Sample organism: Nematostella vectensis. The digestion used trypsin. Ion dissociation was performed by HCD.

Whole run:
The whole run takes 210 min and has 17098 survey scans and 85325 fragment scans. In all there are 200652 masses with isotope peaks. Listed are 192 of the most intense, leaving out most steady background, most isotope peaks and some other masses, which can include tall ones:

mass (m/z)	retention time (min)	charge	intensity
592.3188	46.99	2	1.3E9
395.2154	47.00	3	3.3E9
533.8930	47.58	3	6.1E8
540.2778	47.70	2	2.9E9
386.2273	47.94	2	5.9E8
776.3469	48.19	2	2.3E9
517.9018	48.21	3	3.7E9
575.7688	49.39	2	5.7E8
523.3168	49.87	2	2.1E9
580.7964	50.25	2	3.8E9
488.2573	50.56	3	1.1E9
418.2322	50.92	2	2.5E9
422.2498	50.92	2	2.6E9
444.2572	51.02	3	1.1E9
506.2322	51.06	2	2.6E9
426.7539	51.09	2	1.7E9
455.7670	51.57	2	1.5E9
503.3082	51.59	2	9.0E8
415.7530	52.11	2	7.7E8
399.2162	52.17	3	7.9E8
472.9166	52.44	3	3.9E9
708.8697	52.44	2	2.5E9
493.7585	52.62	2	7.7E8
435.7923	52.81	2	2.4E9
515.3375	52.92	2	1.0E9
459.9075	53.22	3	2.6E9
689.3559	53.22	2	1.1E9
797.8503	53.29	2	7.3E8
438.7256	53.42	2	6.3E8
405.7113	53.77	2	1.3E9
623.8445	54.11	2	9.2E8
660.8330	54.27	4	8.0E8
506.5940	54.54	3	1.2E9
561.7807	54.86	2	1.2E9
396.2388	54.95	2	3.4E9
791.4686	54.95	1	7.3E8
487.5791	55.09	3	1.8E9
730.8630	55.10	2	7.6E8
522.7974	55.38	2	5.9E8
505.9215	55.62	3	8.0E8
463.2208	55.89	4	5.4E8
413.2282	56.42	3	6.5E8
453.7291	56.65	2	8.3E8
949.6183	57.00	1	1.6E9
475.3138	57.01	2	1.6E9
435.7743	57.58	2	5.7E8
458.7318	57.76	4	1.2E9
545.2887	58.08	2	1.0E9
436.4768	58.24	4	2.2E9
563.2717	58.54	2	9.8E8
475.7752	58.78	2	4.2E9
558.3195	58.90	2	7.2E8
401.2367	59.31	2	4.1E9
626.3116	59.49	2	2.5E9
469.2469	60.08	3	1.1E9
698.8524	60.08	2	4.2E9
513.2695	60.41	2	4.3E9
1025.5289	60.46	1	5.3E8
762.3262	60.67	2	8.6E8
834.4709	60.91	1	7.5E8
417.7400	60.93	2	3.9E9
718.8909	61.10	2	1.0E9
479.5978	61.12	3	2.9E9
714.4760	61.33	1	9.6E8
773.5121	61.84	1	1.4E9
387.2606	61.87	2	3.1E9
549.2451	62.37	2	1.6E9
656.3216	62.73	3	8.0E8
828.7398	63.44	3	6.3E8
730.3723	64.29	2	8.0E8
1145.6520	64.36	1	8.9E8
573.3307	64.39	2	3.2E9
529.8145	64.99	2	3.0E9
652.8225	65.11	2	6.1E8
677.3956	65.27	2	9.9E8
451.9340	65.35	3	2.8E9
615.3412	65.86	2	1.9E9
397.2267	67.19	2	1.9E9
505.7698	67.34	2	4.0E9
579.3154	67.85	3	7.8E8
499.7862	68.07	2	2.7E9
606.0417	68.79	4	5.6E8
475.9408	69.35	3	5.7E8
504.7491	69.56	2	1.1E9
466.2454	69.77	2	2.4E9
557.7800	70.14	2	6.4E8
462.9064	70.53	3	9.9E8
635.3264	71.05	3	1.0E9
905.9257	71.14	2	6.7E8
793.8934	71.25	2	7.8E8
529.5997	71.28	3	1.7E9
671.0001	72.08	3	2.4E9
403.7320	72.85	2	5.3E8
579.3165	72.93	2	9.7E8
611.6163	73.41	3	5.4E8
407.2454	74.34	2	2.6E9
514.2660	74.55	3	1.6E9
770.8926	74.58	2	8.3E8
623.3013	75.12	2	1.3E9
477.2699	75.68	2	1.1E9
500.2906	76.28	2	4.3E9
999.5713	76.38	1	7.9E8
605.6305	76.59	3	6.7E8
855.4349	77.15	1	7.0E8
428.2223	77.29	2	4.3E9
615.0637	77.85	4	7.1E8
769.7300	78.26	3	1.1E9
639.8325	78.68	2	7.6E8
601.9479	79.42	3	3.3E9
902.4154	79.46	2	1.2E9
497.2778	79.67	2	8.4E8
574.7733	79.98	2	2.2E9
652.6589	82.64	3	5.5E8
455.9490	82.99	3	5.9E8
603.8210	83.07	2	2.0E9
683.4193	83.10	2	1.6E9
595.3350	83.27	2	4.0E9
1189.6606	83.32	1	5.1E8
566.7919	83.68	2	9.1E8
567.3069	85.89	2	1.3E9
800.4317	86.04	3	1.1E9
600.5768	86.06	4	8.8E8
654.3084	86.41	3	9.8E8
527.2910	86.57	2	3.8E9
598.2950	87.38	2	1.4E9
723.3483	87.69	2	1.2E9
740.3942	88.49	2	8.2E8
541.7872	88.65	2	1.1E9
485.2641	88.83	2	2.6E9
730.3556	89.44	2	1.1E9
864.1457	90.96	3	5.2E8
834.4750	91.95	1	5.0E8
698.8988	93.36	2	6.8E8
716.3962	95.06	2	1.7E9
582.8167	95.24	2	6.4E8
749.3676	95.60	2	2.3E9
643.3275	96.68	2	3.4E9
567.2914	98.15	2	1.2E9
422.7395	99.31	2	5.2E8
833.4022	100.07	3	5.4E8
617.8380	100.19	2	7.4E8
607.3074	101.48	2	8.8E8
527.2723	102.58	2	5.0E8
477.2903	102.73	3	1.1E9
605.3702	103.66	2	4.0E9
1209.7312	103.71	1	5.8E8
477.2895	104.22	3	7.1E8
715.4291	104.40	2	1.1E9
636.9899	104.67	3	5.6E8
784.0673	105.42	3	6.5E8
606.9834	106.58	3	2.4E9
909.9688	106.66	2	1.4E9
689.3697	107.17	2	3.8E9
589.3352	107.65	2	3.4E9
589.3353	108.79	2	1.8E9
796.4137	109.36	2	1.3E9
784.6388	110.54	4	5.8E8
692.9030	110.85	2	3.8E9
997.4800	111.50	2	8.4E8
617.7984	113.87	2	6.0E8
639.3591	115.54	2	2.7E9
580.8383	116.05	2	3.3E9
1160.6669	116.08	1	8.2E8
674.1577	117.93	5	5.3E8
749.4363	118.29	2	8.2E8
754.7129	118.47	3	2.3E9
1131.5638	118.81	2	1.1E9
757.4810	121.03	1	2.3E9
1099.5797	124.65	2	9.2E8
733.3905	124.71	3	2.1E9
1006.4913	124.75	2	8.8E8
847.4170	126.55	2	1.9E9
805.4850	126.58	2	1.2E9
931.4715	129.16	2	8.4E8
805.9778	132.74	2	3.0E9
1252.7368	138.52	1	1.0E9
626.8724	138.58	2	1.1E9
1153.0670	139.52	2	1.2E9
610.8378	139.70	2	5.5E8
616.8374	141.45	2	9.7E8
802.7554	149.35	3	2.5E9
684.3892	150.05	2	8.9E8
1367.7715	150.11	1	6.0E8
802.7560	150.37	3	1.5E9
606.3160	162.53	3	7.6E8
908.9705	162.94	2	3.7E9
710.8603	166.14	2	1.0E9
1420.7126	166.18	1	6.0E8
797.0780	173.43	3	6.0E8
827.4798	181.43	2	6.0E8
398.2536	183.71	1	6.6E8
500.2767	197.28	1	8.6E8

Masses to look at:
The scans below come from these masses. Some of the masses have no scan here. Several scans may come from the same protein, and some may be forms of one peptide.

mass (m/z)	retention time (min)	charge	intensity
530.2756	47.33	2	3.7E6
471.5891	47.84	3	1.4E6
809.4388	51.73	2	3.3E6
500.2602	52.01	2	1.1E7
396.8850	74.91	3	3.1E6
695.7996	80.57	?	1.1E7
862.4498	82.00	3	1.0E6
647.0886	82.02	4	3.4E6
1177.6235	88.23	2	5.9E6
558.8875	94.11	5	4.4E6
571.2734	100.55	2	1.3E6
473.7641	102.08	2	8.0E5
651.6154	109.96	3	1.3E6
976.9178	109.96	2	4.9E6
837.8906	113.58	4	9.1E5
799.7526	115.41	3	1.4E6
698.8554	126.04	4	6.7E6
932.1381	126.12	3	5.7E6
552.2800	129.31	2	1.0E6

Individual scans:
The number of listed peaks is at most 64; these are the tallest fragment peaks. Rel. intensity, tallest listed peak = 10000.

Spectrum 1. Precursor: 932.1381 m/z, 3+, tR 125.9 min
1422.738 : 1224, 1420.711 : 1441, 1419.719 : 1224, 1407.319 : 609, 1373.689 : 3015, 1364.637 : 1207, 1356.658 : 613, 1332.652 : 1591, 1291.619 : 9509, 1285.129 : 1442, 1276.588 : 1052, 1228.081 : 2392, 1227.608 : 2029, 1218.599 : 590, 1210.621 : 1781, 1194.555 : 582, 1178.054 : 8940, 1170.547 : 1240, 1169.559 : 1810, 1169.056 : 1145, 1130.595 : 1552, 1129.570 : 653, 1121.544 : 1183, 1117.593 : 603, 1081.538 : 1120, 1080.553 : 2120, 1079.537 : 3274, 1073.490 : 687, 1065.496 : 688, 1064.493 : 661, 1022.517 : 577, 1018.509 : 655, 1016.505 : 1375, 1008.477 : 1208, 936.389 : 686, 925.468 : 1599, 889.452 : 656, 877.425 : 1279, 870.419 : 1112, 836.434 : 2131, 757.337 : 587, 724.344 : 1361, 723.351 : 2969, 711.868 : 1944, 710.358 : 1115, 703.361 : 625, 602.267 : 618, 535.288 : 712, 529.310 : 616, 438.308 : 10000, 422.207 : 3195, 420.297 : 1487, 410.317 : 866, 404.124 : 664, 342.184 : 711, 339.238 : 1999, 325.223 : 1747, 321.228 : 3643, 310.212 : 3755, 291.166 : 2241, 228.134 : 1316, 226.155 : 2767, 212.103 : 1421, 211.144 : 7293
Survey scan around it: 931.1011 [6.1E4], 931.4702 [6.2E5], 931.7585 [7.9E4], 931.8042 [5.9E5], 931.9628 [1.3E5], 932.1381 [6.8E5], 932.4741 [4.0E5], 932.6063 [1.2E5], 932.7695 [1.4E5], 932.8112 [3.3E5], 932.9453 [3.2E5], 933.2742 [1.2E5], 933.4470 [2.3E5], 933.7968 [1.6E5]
Sequence: KPIVPLMMENGYKPDGWLGMIMGSK with an M+2 precursor [confident, 99%]
Protein: TIR domain-containing protein (NEMVEDRAFT_v1g128773, A7SRG5)
Labelled peaks: 211.144 is b4-NH3++, 226.155 is b2+, 291.166 is y3+, 310.212 is int PIV, 321.228 is b3-H2O+, 339.238 is b3+, 342.184 is int PLM, 420.297 is b4-H2O+, 422.207 is y4+, 438.308 is b4+, 535.288 is y5+, 602.267 is int PLMME, 710.358 is y13++, 723.351 is y7+, 836.434 is y8+, 877.425 is y16++, 925.468 is prec-H2O+++, 1022.517 is y9+, 1079.537 is y10+, 1129.570 is b20++, 1169.056 is y21-H2O++, 1169.559 is y21-H2O++ M+1, 1178.054 is y21++, 1194.555 is y11+, 1210.621 is b11+, 1291.619 is y12+, 1332.652 is y24++, 1356.658 is b12-NH3+, 1373.689 is b12+, 1419.719 is y13+, 1420.711 is y13+ M+1

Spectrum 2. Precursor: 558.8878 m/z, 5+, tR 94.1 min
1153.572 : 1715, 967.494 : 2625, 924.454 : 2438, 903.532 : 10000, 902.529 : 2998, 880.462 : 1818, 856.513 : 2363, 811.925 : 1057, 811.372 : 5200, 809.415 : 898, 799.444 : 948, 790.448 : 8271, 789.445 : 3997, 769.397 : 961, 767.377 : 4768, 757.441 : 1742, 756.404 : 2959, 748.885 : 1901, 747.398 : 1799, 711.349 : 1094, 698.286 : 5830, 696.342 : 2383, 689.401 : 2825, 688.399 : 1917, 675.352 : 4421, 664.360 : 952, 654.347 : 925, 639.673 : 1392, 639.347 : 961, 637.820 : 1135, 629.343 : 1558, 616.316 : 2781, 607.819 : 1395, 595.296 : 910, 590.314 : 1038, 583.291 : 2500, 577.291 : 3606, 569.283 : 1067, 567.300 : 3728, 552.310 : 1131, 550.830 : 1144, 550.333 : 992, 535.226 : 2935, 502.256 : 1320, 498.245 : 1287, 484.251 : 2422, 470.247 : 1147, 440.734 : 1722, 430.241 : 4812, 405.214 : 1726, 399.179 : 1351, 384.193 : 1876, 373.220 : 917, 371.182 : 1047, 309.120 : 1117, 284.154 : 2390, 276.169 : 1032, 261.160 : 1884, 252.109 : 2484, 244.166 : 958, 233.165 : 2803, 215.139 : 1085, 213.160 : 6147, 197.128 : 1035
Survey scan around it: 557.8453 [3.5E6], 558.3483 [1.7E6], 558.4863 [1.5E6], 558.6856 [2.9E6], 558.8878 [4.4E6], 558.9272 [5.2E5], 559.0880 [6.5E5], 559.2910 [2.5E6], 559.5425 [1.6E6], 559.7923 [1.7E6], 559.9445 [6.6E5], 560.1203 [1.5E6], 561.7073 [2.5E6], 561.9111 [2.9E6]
Sequence: ESQAHYLLVGGHFPVWSIAEHGPTR with an M+2 precursor [confident, 99%]
Protein: Tartrate-resistant acid phosphatase type 5 (NEMVEDRAFT_v1g235218, A7SBE6)
Labelled peaks: 197.128 is int PV, 213.160 is int LV, 252.109 is int GGH, 276.169 is y2+, 284.154 is y5++, 373.220 is y3+, 384.193 is y7++, 399.179 is int GGHF, 430.241 is y4+, 440.734 is y8++, 484.251 is y9++, 535.226 is b5-H2O+, 567.300 is y5+, 569.283 is b11-H2O++, 577.291 is y10++, 583.291 is y16+++, 616.316 is y17+++, 637.820 is b12-H2O++, 675.352 is y12++, 696.342 is y6+, 698.286 is b6-H2O+, 711.349 is b13-H2O++, 748.885 is y13++, 767.377 is y7+, 809.415 is b15-H2O++, 811.372 is b7-H2O+, 880.462 is y8+, 924.454 is b8-H2O+, 967.494 is y9+, 1153.572 is y10+

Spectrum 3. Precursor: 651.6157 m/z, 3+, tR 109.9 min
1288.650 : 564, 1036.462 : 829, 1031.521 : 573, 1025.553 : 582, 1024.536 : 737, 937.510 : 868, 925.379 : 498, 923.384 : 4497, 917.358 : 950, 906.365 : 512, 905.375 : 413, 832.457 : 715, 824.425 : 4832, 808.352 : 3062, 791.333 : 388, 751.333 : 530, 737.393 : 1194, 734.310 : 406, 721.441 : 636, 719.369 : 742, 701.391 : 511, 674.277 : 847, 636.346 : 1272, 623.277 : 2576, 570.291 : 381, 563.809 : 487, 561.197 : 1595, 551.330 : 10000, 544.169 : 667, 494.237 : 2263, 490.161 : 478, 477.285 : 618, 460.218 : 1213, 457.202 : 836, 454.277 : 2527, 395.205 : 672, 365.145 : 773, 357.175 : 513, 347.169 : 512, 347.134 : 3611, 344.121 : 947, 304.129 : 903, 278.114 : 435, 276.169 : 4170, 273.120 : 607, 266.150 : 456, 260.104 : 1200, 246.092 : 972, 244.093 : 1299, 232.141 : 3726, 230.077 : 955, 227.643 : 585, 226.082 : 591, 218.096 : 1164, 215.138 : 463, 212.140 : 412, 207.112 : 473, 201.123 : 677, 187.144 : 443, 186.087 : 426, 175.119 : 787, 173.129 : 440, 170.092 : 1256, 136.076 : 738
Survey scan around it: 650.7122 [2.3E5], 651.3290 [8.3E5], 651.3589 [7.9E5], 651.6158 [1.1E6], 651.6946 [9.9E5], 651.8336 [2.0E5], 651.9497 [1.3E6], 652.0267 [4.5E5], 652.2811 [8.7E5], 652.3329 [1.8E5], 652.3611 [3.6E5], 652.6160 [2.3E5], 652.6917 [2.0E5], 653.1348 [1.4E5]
Sequence: NMEDAINELDGQEFDGR [confident, 99%]
Protein: Serine/arginine-rich splicing factor 2 (NEMVEDRAFT_v1g172093, A7SMB0)
Labelled peaks: 175.119 is y1+, 218.096 is a2+, 232.141 is y2+, 246.092 is b2+, 347.134 is a3+, 347.169 is y3+, 357.175 is int INE, 490.161 is b4+, 494.237 is y4+, 544.169 is b5-NH3+, 561.197 is b5+, 623.277 is y5+, 674.277 is b6+, 734.310 is y6-NH3+, 751.333 is y6+, 791.333 is y7-NH3+, 808.352 is y7+, 905.375 is y8-H2O+, 906.365 is y8-NH3+, 917.358 is b8+, 923.384 is y8+, 1036.462 is y9+

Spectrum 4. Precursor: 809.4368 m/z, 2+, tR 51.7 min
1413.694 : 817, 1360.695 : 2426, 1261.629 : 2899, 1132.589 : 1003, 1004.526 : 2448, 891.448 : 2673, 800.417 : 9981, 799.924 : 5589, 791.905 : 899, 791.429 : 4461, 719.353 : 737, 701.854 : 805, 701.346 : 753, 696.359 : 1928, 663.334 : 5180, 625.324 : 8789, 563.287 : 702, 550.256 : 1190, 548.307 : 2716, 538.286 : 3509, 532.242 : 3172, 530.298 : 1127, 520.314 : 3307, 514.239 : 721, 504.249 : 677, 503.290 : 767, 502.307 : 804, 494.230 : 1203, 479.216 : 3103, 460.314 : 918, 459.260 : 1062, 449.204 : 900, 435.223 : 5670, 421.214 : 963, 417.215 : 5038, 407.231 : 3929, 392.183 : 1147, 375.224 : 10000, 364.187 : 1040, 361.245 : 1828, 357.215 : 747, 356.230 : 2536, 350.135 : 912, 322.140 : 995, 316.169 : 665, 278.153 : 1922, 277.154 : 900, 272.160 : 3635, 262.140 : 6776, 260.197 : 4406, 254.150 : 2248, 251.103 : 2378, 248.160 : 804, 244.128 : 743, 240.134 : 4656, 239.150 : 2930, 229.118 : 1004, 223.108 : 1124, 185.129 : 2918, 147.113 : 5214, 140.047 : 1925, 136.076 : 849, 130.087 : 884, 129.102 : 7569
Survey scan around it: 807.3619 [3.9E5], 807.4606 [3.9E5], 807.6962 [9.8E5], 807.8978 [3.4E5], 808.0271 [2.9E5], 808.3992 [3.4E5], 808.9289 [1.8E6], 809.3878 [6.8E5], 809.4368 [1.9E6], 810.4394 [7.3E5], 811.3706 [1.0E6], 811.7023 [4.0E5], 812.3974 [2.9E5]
Sequence: QKVEQLTAENTDLK with an M+1 precursor [probable, 90%]
Protein: c-Myc-binding protein (NEMVEDRAFT_v1g236875, A7S2N6)
Labelled peaks: 129.102 is y1-H2O+, 130.087 is y1-NH3+, 147.113 is y1+, 239.150 is b2-H2O+, 240.134 is b2-NH3+, 260.197 is y2+, 356.230 is b3+, 357.215 is y3-H2O+, 375.224 is y3+, 701.346 is y6-H2O+, 719.353 is y6+, 799.924 is prec-H2O++, 800.417 is prec-NH3++, 891.448 is y8+, 1004.526 is y9+, 1132.589 is y10+, 1261.629 is y11+, 1360.695 is y12+

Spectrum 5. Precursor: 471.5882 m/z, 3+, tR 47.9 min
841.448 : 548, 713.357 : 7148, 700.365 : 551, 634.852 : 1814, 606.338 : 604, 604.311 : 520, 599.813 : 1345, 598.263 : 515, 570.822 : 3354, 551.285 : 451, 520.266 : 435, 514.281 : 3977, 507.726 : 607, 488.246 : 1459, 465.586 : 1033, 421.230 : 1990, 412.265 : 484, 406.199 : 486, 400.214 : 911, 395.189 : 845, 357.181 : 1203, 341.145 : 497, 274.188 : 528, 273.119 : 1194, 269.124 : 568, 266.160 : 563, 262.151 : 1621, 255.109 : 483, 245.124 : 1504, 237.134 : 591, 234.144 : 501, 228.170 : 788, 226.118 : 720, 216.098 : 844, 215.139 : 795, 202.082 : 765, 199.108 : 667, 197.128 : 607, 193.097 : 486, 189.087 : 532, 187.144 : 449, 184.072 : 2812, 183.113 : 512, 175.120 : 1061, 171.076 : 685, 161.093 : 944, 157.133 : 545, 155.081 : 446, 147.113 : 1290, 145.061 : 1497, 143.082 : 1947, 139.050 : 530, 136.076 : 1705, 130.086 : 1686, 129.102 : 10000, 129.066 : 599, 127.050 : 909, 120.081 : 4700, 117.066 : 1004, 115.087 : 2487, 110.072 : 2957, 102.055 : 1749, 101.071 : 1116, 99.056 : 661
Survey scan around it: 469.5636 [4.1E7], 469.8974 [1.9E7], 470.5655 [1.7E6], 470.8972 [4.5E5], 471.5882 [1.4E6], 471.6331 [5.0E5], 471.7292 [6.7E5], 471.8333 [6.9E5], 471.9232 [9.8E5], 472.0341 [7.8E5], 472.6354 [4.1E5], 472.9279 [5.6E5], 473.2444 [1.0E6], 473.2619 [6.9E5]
Sequence: GSGALSVKPQPESR [confident, 99%]
Protein: Cullin-5 (NEMVEDRAFT_v1g244232, A7SC24)
Labelled peaks: 101.071 is immonium Q, 102.055 is immonium E, 117.066 is a2+, 127.050 is b2-H2O+, 129.066 is int GA, 145.061 is b2+, 175.120 is y1+, 184.072 is b3-H2O+, 202.082 is b3+, 216.098 is int SGA, 226.118 is int PQ, 228.170 is int VK, 245.124 is y2-NH3+, 255.109 is b4-H2O+, 262.151 is y2+, 273.119 is b4+, 357.181 is y6++, 421.230 is y7++, 465.586 is prec-H2O+++, 488.246 is y4+, 514.281 is y9++, 570.822 is y10++, 606.338 is y11++, 634.852 is y12++, 713.357 is y6+, 841.448 is y7+

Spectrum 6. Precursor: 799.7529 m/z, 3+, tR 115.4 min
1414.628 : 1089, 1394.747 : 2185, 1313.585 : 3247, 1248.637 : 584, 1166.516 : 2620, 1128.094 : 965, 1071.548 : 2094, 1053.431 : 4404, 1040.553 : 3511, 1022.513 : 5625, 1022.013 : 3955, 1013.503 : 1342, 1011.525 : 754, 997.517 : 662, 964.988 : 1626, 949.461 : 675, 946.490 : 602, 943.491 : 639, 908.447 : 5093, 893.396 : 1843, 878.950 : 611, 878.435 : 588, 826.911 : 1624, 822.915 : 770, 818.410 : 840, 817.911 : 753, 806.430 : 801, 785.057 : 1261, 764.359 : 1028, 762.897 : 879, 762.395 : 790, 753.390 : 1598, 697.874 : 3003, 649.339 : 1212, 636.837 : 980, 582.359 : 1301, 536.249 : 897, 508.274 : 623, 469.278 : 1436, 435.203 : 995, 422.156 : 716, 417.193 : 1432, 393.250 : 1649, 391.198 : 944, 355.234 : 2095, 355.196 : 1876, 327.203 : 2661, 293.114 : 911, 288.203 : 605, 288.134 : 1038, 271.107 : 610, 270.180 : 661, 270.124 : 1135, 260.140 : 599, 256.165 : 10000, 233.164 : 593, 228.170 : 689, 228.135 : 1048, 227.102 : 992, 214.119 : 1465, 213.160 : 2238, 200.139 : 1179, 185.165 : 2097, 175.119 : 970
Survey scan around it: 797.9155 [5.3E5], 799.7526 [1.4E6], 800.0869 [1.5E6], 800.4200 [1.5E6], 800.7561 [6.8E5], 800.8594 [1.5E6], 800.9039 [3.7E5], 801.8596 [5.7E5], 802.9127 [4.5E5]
Sequence: [Carbamyl]-VLVNLYEEPEKPHNALDFVK [probable, 85%]
Protein: c-Myc-binding protein (NEMVEDRAFT_v1g236875, A7S2N6)
Labelled peaks: 185.165 is int LV-CO, 200.139 is int NL-CO, 213.160 is int LV, 214.119 is int VN, 227.102 is int EP, 228.135 is int NL, 228.170 is a2+, 256.165 is b2+, 293.114 is int YE, 327.203 is int LVN, 355.196 is int PEK, 355.234 is b3+, 391.198 is int NLY, 393.250 is y3+, 422.156 is int YEE, 469.278 is b4+, 508.274 is y4+, 582.359 is b5+, 649.339 is y11++, 697.874 is y12++, 753.390 is y13-H2O++, 762.395 is y13++, 762.897 is y13++ M+1, 806.430 is y7+, 817.911 is y14-H2O++, 818.410 is y14-NH3++, 826.911 is y14++, 908.447 is y15++, 943.491 is y8+, 964.988 is y16++, 1013.503 is y17-NH3++, 1022.013 is y17++, 1022.513 is y17++ M+1, 1040.553 is y9+, 1071.548 is y18++, 1128.094 is y19++, 1394.747 is y12+

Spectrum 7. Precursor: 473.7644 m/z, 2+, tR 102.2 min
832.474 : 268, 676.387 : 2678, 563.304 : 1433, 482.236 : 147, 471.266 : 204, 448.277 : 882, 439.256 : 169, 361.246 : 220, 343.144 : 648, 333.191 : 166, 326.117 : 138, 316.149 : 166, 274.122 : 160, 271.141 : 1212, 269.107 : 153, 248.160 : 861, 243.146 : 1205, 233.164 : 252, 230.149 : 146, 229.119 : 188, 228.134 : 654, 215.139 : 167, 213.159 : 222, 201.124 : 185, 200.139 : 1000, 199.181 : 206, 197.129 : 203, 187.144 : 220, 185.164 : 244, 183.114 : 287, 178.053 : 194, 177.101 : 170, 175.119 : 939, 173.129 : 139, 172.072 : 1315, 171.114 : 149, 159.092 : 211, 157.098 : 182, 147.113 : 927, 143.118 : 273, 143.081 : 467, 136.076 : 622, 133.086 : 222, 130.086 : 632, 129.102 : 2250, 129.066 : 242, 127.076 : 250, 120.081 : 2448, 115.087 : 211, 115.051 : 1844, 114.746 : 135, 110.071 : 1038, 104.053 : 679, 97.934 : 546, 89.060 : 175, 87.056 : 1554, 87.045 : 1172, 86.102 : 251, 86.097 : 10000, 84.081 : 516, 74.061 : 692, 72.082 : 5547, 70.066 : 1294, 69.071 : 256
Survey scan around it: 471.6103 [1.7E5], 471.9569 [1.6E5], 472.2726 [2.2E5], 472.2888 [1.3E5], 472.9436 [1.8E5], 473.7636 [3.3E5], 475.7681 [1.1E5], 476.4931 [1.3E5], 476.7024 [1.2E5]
Sequence: [Carbamyl]-AGVLDSLTK [probable, 85%]
Protein: c-Myc-binding protein (NEMVEDRAFT_v1g236875, A7S2N6)
Labelled peaks: 72.082 is immonium V, 74.061 is immonium T, 84.081 is immonium K-NH3, 86.097 is immonium L/I, 87.056 is a1+, 115.051 is b1+, 129.102 is y1-H2O+, 130.086 is y1-NH3+, 147.113 is y1+, 157.098 is int GV, 172.072 is b2+, 173.129 is int SL-CO, 183.114 is int SL-H2O, 185.164 is int VL-CO, 187.144 is int LT-CO, 197.129 is int LT-H2O, 201.124 is int SL, 213.159 is int VL, 215.139 is int LT, 229.119 is int LD, 230.149 is y2-H2O+, 243.146 is a3+, 248.160 is y2+, 271.141 is b3+, 316.149 is int LDS, 361.246 is y3+, 448.277 is y4+, 563.304 is y5+, 676.387 is y6+, 832.474 is y8+

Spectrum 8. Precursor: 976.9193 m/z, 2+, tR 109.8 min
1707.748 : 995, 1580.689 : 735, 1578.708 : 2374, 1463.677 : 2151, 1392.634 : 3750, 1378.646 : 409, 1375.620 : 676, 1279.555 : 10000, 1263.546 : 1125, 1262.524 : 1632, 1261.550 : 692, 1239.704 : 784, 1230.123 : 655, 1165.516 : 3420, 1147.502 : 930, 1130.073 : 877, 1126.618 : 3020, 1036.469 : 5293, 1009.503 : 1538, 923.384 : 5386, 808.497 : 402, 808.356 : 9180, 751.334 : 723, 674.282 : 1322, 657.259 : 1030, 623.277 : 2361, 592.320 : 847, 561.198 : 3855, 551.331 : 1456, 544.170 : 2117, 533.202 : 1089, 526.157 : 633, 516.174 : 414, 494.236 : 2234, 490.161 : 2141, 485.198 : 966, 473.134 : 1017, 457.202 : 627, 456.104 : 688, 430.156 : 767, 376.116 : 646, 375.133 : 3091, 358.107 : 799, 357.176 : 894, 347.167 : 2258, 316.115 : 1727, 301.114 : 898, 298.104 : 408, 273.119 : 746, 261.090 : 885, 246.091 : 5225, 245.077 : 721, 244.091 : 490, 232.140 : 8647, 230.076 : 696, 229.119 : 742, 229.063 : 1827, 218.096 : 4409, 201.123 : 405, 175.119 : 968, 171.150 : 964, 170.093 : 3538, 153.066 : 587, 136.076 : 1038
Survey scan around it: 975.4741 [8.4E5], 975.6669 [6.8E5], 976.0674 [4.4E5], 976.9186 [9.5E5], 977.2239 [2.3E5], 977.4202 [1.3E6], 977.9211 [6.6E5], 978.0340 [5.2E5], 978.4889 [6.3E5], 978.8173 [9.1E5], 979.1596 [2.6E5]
The same neutral mass as scan 3, at another charge and at about the same time. Recurring here: that scan's y2+, y3+, y4+, y5+, y6+, y7+, y8+ and y9+.
Sequence: NMEDAINELDGQEFDGR [confident, 99%]
Protein: Serine/arginine-rich splicing factor 2 (NEMVEDRAFT_v1g172093, A7SMB0)
Labelled peaks: 175.119 is y1+, 201.123 is int LD-CO, 218.096 is a2+, 229.063 is b2-NH3+, 229.119 is int LD, 232.140 is y2+, 244.091 is int NE, 245.077 is int ED, 246.091 is b2+, 261.090 is int ME, 298.104 is int EDA-H2O, 301.114 is int DGQ, 316.115 is int EDA, 347.167 is y3+, 357.176 is int INE, 358.107 is b3-NH3+, 375.133 is b3+, 376.116 is int MED, 430.156 is int DGQE, 473.134 is b4-NH3+, 490.161 is b4+, 494.236 is y4+, 533.202 is a5+, 544.170 is b5-NH3+, 561.198 is b5+, 623.277 is y5+, 657.259 is b6-NH3+, 674.282 is b6+, 751.334 is y6+, 808.356 is y7+, 923.384 is y8+, 1036.469 is y9+, 1147.502 is y10-H2O+, 1165.516 is y10+, 1261.550 is y11-H2O+, 1262.524 is y11-NH3+, 1279.555 is y11+, 1375.620 is y12-NH3+, 1392.634 is y12+, 1463.677 is y13+, 1578.708 is y14+, 1707.748 is y15+

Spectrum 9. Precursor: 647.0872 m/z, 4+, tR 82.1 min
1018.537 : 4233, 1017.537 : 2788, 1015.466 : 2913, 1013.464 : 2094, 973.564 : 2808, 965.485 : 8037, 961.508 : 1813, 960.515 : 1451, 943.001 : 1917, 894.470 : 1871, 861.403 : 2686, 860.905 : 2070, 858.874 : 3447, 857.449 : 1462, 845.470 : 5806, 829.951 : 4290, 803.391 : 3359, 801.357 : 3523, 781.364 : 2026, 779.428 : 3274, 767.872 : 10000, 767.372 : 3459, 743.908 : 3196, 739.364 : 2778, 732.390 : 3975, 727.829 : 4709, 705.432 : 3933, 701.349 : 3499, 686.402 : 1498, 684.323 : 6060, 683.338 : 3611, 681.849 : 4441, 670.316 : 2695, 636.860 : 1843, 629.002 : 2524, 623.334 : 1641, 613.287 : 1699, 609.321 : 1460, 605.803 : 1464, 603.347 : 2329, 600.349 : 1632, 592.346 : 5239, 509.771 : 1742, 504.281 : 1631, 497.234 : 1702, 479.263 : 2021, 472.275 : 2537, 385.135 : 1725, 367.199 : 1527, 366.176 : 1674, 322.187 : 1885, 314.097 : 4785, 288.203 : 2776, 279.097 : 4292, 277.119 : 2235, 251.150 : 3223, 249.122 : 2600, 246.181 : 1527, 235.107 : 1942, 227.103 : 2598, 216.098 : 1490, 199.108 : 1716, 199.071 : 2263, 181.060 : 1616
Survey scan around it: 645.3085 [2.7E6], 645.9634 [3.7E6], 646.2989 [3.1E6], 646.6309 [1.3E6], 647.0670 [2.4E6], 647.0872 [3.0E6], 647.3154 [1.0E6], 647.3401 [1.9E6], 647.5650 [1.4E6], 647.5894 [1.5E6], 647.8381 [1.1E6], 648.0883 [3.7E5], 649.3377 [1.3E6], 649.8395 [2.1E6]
Sequence: QHLHGGAPETADVDALKLEVSELR [confident, 99%]
Protein: c-Myc-binding protein (NEMVEDRAFT_v1g236875, A7S2N6)
Labelled peaks: 288.203 is y2+, 504.281 is y4+, 603.347 is y5+, 613.287 is b6-NH3+, 629.002 is y17+++, 636.860 is y11++, 683.338 is b7-H2O+, 684.323 is b7-NH3+, 686.402 is y12++, 701.349 is b7+, 732.390 is y6+, 743.908 is y13++, 779.428 is y14++, 781.364 is b8-NH3+, 829.951 is y15++, 845.470 is y7+, 894.470 is y16++, 943.001 is y17++, 973.564 is y8+
Probably mixed in: ESDAGDC[Carbamidomethyl]AIGHLTLEGYK (3+), giving 367.199 is y3+, 609.321 is y5+, 960.515 is y8+, 1017.537 is y9+

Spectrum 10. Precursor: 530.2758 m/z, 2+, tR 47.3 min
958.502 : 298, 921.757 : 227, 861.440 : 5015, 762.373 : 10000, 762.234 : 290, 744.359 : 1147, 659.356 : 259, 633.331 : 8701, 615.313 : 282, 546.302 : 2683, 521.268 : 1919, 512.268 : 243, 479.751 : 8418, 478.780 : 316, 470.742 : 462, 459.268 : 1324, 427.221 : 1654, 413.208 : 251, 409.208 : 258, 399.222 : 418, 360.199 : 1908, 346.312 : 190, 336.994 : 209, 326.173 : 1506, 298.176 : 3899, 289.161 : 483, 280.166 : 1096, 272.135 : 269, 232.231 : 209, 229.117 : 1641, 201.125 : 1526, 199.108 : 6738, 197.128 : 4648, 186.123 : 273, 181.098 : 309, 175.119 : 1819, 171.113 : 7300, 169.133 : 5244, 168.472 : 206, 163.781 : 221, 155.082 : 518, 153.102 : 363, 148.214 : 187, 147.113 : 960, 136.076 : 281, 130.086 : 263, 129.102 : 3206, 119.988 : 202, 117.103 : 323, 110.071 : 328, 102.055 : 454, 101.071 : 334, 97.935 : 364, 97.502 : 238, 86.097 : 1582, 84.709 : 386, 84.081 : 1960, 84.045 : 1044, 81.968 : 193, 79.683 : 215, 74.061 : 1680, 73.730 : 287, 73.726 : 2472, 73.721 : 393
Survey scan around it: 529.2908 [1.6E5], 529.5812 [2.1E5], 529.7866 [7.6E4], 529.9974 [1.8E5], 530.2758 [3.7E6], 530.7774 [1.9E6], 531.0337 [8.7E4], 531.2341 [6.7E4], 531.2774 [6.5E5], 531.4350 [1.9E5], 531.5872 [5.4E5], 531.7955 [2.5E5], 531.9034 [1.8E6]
Sequence: TPVESSVANR [confident, 99%]
Protein: Tartrate-resistant acid phosphatase type 5 (NEMVEDRAFT_v1g235218, A7SBE6)
Labelled peaks: 74.061 is a1+, 84.045 is immonium E-H2O, 102.055 is immonium E, 169.133 is int PV-CO, 171.113 is a2+, 175.119 is y1+, 181.098 is b2-H2O+, 197.128 is int PV, 199.108 is b2+, 201.125 is int VE-CO, 229.117 is int VE, 272.135 is y2-NH3+, 280.166 is b3-H2O+, 289.161 is y2+, 298.176 is b3+, 326.173 is int PVE, 360.199 is y3+, 399.222 is a4+, 409.208 is b4-H2O+, 427.221 is b4+, 459.268 is y4+, 470.742 is y9-H2O++, 479.751 is y9++, 521.268 is prec-H2O++, 546.302 is y5+, 633.331 is y6+, 744.359 is y7-H2O+, 762.373 is y7+, 861.440 is y8+, 958.502 is y9+

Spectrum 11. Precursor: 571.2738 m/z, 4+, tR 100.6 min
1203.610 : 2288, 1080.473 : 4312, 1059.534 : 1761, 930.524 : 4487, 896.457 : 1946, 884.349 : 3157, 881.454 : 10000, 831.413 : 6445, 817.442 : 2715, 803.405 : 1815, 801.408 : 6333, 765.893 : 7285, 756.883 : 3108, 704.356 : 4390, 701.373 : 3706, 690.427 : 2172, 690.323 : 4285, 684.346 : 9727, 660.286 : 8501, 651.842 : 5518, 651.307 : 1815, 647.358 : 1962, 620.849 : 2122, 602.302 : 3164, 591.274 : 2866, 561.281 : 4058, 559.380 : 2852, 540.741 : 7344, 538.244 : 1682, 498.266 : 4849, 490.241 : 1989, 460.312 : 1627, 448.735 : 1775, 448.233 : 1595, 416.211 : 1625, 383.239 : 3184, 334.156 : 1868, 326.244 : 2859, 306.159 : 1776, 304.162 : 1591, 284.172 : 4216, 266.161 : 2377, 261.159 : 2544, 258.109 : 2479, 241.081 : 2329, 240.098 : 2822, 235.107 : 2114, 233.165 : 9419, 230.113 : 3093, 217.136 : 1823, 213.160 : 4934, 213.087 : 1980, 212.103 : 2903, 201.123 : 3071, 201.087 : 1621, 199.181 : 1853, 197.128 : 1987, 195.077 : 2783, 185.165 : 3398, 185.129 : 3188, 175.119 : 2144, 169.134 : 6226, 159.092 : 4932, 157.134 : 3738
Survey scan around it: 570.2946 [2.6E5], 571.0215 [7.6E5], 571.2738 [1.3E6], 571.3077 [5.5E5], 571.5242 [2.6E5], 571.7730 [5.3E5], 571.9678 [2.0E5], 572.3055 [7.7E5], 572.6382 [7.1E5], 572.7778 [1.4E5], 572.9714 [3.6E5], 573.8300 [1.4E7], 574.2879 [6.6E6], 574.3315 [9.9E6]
Sequence: QEPVSTHEWQDLFWDVHK with an M+1 precursor [probable, 90%]
Protein: Cullin-5 (NEMVEDRAFT_v1g244232, A7SC24)
Labelled peaks: 159.092 is immonium W, 230.113 is a2+, 240.098 is b2-H2O+, 241.081 is b2-NH3+, 258.109 is b2+, 266.161 is y2-H2O+, 284.172 is y2+, 383.239 is y3+, 416.211 is y6++, 498.266 is y4+, 538.244 is int WDVH, 651.307 is int PVSTHE, 660.286 is b11-H2O++, 684.346 is y5+, 831.413 is y6+, 1059.534 is y8+

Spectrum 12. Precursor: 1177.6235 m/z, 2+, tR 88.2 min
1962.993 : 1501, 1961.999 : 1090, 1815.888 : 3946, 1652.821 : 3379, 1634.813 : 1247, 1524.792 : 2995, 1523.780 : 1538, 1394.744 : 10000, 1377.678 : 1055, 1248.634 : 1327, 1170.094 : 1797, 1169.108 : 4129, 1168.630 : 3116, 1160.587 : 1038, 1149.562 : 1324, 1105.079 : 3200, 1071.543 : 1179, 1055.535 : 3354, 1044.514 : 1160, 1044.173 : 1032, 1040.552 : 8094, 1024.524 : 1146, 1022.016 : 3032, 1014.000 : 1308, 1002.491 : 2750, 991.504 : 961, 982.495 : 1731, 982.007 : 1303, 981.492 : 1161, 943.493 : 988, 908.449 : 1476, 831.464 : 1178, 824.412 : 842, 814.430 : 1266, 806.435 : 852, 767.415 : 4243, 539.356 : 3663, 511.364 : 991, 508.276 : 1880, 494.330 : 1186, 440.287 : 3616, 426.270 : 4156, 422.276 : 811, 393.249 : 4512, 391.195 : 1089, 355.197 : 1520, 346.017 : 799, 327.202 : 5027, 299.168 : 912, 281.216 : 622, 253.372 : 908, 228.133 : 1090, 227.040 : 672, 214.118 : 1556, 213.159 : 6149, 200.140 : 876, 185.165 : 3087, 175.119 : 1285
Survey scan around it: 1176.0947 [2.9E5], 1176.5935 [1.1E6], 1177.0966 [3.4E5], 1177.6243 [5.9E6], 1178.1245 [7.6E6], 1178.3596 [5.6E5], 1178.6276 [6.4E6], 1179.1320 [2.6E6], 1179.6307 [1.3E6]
Against scan 6, the neutral mass is about 43.00 Da lighter. The peaks in common include scan 6's y4+, y7+, y8+, y9+, y12+, y15++, y17++ and y18++. Shifted by that mass: that scan's b2+ to 213.159, b4+ to 426.270, b5+ to 539.356.
Sequence: VLVNLYEEPEKPHNALDFVK [confident, 99%]
Protein: c-Myc-binding protein (NEMVEDRAFT_v1g236875, A7S2N6)
Labelled peaks: 185.165 is a2+, 200.140 is int NL-CO, 213.159 is b2+, 214.118 is int VN, 228.133 is int NL, 327.202 is int LVN, 355.197 is int PEK, 391.195 is int NLY, 393.249 is y3+, 426.270 is b4+, 440.287 is int LVNL, 508.276 is y4+, 539.356 is b5+, 806.435 is y7+, 814.430 is b7-NH3+, 831.464 is b7+, 908.449 is y15++, 943.493 is y8+, 981.492 is b17++, 1022.016 is y17++, 1040.552 is y9+, 1071.543 is y18++, 1168.630 is y10+, 1169.108 is prec-NH3++, 1394.744 is y12+, 1523.780 is y13+, 1634.813 is y14-H2O+, 1652.821 is y14+, 1815.888 is y15+, 1961.999 is b17+, 1962.993 is b17+ M+1

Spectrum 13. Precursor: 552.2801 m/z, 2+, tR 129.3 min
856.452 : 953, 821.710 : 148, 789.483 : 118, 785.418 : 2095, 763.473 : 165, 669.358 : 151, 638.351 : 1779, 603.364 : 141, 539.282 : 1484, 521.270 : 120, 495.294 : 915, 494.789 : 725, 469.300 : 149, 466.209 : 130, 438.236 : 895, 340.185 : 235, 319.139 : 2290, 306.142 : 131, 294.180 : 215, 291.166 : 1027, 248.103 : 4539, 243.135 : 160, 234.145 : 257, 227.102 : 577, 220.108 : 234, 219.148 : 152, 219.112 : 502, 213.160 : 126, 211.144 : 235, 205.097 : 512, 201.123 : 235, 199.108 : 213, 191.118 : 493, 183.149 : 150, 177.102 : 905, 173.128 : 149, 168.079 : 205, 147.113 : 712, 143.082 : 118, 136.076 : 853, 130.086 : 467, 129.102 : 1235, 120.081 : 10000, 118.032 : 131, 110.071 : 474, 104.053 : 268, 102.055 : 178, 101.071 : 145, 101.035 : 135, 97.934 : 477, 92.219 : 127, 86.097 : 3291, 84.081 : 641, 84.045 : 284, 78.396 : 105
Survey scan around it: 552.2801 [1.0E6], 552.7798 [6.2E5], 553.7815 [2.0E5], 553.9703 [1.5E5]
Sequence: [Carbamyl]-GFAFVTFGSK [probable, 85%]
Protein: Serine/arginine-rich splicing factor 2 (NEMVEDRAFT_v1g172093, A7SMB0)
Labelled peaks: 84.081 is immonium K-NH3, 101.035 is b1+, 120.081 is immonium F, 129.102 is y1-H2O+, 130.086 is y1-NH3+, 147.113 is y1+, 173.128 is int VT-CO, 177.102 is int FG-CO, 191.118 is int FA-CO, 201.123 is int VT, 205.097 is int FG, 219.112 is int FA, 220.108 is a2+, 234.145 is y2+, 248.103 is b2+, 291.166 is y3+, 319.139 is b3+, 438.236 is y4+, 466.209 is b4+, 521.270 is y5-H2O+, 539.282 is y5+, 638.351 is y6+, 785.418 is y7+, 856.452 is y8+

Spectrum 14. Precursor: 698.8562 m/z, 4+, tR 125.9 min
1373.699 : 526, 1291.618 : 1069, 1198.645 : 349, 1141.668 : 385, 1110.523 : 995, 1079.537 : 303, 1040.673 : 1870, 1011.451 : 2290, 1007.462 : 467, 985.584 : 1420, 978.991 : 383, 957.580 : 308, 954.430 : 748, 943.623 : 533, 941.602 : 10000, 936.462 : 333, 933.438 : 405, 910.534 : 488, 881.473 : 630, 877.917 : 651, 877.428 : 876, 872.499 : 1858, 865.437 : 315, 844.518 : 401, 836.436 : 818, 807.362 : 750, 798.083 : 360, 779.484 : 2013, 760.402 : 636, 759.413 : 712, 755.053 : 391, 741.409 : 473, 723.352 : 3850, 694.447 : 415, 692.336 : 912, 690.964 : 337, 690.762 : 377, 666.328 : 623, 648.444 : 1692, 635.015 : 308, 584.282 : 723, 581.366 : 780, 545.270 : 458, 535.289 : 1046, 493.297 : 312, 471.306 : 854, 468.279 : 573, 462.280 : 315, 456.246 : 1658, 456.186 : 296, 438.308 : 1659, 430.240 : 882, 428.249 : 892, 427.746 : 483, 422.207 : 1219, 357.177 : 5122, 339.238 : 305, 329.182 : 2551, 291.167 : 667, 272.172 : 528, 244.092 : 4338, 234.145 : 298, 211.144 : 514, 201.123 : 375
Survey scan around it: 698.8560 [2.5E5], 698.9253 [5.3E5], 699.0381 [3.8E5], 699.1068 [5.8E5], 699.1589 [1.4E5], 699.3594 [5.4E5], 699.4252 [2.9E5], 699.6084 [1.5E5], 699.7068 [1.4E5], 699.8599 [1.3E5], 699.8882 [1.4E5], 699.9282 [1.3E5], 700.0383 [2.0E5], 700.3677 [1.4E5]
Sequence: KPIVPLMMENGYKPDGWLGMIMGSK [confident, 99%]
Protein: TIR domain-containing protein (NEMVEDRAFT_v1g128773, A7SRG5)
Labelled peaks: 211.144 is b4-NH3++, 234.145 is y2+, 291.167 is y3+, 339.238 is b3+, 422.207 is y4+, 438.308 is b4+, 456.186 is int PDGW, 535.289 is y5+, 648.444 is b6+, 666.328 is y6+, 723.352 is y7+, 779.484 is b7+, 836.436 is y8+, 877.428 is y16++, 933.438 is y17-NH3++, 978.991 is b17++, 1007.462 is y18++, 1079.537 is y10+, 1291.618 is y12+, 1373.699 is b12+

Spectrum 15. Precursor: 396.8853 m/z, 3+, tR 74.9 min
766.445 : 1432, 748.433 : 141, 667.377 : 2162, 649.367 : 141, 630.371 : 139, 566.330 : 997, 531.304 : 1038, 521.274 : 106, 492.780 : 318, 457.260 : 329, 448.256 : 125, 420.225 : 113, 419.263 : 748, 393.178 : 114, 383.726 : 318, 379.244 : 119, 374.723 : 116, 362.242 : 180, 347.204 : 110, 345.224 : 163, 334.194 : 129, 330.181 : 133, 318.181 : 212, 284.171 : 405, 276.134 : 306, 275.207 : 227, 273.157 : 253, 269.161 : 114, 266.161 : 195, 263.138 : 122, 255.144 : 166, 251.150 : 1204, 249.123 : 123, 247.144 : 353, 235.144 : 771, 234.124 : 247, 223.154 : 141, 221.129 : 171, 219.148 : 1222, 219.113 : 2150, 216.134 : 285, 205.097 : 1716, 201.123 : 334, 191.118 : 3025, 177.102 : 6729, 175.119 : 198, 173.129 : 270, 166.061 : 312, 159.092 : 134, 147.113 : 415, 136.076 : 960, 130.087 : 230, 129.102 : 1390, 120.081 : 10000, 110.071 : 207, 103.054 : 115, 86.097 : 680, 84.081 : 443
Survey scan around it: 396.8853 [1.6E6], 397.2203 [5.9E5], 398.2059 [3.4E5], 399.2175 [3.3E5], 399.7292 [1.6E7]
Sequence: GFAFVTFGSKK [confident, 99%]
Protein: Serine/arginine-rich splicing factor 2 (NEMVEDRAFT_v1g172093, A7SMB0)
Labelled peaks: 84.081 is immonium K-NH3, 120.081 is immonium F, 129.102 is y1-H2O+, 130.087 is y1-NH3+, 147.113 is y1+, 173.129 is int VT-CO, 177.102 is a2+, 191.118 is int FA-CO, 201.123 is int VT, 205.097 is b2+, 216.134 is int SK, 219.113 is int FA, 219.148 is int FV-CO, 221.129 is int TF-CO, 247.144 is int FV, 249.123 is int TF, 255.144 is int GSK-H2O, 273.157 is int GSK, 275.207 is y2+, 276.134 is b3+, 318.181 is int AFV, 334.194 is y6++, 362.242 is y3+, 374.723 is y7-H2O++, 383.726 is y7++, 393.178 is int TFGS, 419.263 is y4+, 420.225 is int FGSK, 448.256 is y8-H2O++, 457.260 is y8++, 492.780 is y9++, 566.330 is y5+, 649.367 is y6-H2O+, 667.377 is y6+, 748.433 is y7-H2O+, 766.445 is y7+

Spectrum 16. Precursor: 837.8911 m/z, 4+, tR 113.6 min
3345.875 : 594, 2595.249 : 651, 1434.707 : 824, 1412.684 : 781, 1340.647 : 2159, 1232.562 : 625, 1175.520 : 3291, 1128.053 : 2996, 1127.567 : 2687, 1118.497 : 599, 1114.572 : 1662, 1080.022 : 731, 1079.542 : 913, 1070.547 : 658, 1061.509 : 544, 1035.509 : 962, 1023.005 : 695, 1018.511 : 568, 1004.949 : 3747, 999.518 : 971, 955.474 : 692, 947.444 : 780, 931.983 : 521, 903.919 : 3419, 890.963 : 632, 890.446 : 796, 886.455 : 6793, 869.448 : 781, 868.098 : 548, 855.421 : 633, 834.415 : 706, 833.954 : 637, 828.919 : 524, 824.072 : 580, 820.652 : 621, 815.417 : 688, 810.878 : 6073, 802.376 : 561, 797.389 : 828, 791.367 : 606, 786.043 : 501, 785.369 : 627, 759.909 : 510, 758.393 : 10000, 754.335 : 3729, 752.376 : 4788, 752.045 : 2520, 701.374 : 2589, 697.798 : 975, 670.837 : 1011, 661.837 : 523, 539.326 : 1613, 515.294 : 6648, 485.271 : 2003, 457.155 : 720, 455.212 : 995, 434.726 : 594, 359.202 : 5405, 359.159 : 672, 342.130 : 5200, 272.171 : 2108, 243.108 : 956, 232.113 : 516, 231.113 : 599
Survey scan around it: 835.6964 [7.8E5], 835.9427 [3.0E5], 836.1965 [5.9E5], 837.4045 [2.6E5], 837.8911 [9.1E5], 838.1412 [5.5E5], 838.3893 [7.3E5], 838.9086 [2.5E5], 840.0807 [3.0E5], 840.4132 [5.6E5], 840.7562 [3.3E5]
Sequence: KQEVPHDGPMC[Carbamidomethyl]DLLWSDPEDIQGWGVSPR [confident, 99%]
Protein: Serine/threonine-protein phosphatase (NEMVEDRAFT_v1g177129, A7RFC7)
Labelled peaks: 272.171 is y2+, 342.130 is int DPE, 359.202 is y3+, 434.726 is y8-H2O++, 455.212 is int PEDI, 457.155 is int DPED, 485.271 is b4+, 515.294 is y5+, 661.837 is y12-H2O++, 670.837 is y12++, 697.798 is b12++, 701.374 is y6+, 754.335 is b13++, 758.393 is y7+, 802.376 is b14-NH3++, 810.878 is b14++, 834.415 is b7+, 886.455 is y8+, 903.919 is b15++, 947.444 is b16++, 999.518 is y9+, 1004.949 is b17++, 1035.509 is y18++, 1114.572 is y10+, 1175.520 is b20++, 1340.647 is y12+

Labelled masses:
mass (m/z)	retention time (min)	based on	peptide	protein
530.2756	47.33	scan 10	TPVESSVANR	Tartrate-resistant acid phosphatase type 5 (A7SBE6)
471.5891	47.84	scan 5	GSGALSVKPQPESR	Cullin-5 (A7SC24)
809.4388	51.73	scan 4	QKVEQLTAENTDLK with an M+1 precursor	c-Myc-binding protein (A7S2N6)
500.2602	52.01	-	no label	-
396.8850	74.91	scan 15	GFAFVTFGSKK	Serine/arginine-rich splicing factor 2 (A7SMB0)
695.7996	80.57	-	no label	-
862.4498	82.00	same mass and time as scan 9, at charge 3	QHLHGGAPETADVDALKLEVSELR	c-Myc-binding protein (A7S2N6)
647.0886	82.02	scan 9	QHLHGGAPETADVDALKLEVSELR	c-Myc-binding protein (A7S2N6)
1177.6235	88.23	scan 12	VLVNLYEEPEKPHNALDFVK	c-Myc-binding protein (A7S2N6)
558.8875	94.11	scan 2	ESQAHYLLVGGHFPVWSIAEHGPTR with an M+2 precursor	Tartrate-resistant acid phosphatase type 5 (A7SBE6)
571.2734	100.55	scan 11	QEPVSTHEWQDLFWDVHK with an M+1 precursor	Cullin-5 (A7SC24)
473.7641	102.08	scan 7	[Carbamyl]-AGVLDSLTK	c-Myc-binding protein (A7S2N6)
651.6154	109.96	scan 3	NMEDAINELDGQEFDGR	Serine/arginine-rich splicing factor 2 (A7SMB0)
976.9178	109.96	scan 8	NMEDAINELDGQEFDGR	Serine/arginine-rich splicing factor 2 (A7SMB0)
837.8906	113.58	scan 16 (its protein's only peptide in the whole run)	KQEVPHDGPMC[Carbamidomethyl]DLLWSDPEDIQGWGVSPR	Serine/threonine-protein phosphatase (A7RFC7) (rests on one peptide)
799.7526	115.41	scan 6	[Carbamyl]-VLVNLYEEPEKPHNALDFVK	c-Myc-binding protein (A7S2N6)
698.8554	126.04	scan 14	KPIVPLMMENGYKPDGWLGMIMGSK	TIR domain-containing protein (A7SRG5)
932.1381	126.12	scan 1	KPIVPLMMENGYKPDGWLGMIMGSK with an M+2 precursor	TIR domain-containing protein (A7SRG5)
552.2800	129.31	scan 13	[Carbamyl]-GFAFVTFGSK	Serine/arginine-rich splicing factor 2 (A7SMB0)

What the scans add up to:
- Scans 2 and 10: 2 peptides of Tartrate-resistant acid phosphatase type 5 (NEMVEDRAFT_v1g235218, A7SBE6). These scans cover residues 43-52 and 190-214 of its 320 residues.
- Scans 3, 8, 13 and 15: 3 peptides of Serine/arginine-rich splicing factor 2 (NEMVEDRAFT_v1g172093, A7SMB0). These scans cover residues 46-73 of its 139 residues.
- Scans 4, 6, 7, 9 and 12: 4 peptides of c-Myc-binding protein (NEMVEDRAFT_v1g236875, A7S2N6). These scans cover residues 22-88 of its 104 residues.
- Scans 5 and 11: 2 peptides of Cullin-5 (NEMVEDRAFT_v1g244232, A7SC24). These scans cover residues 31-48 and 397-410 of its 785 residues.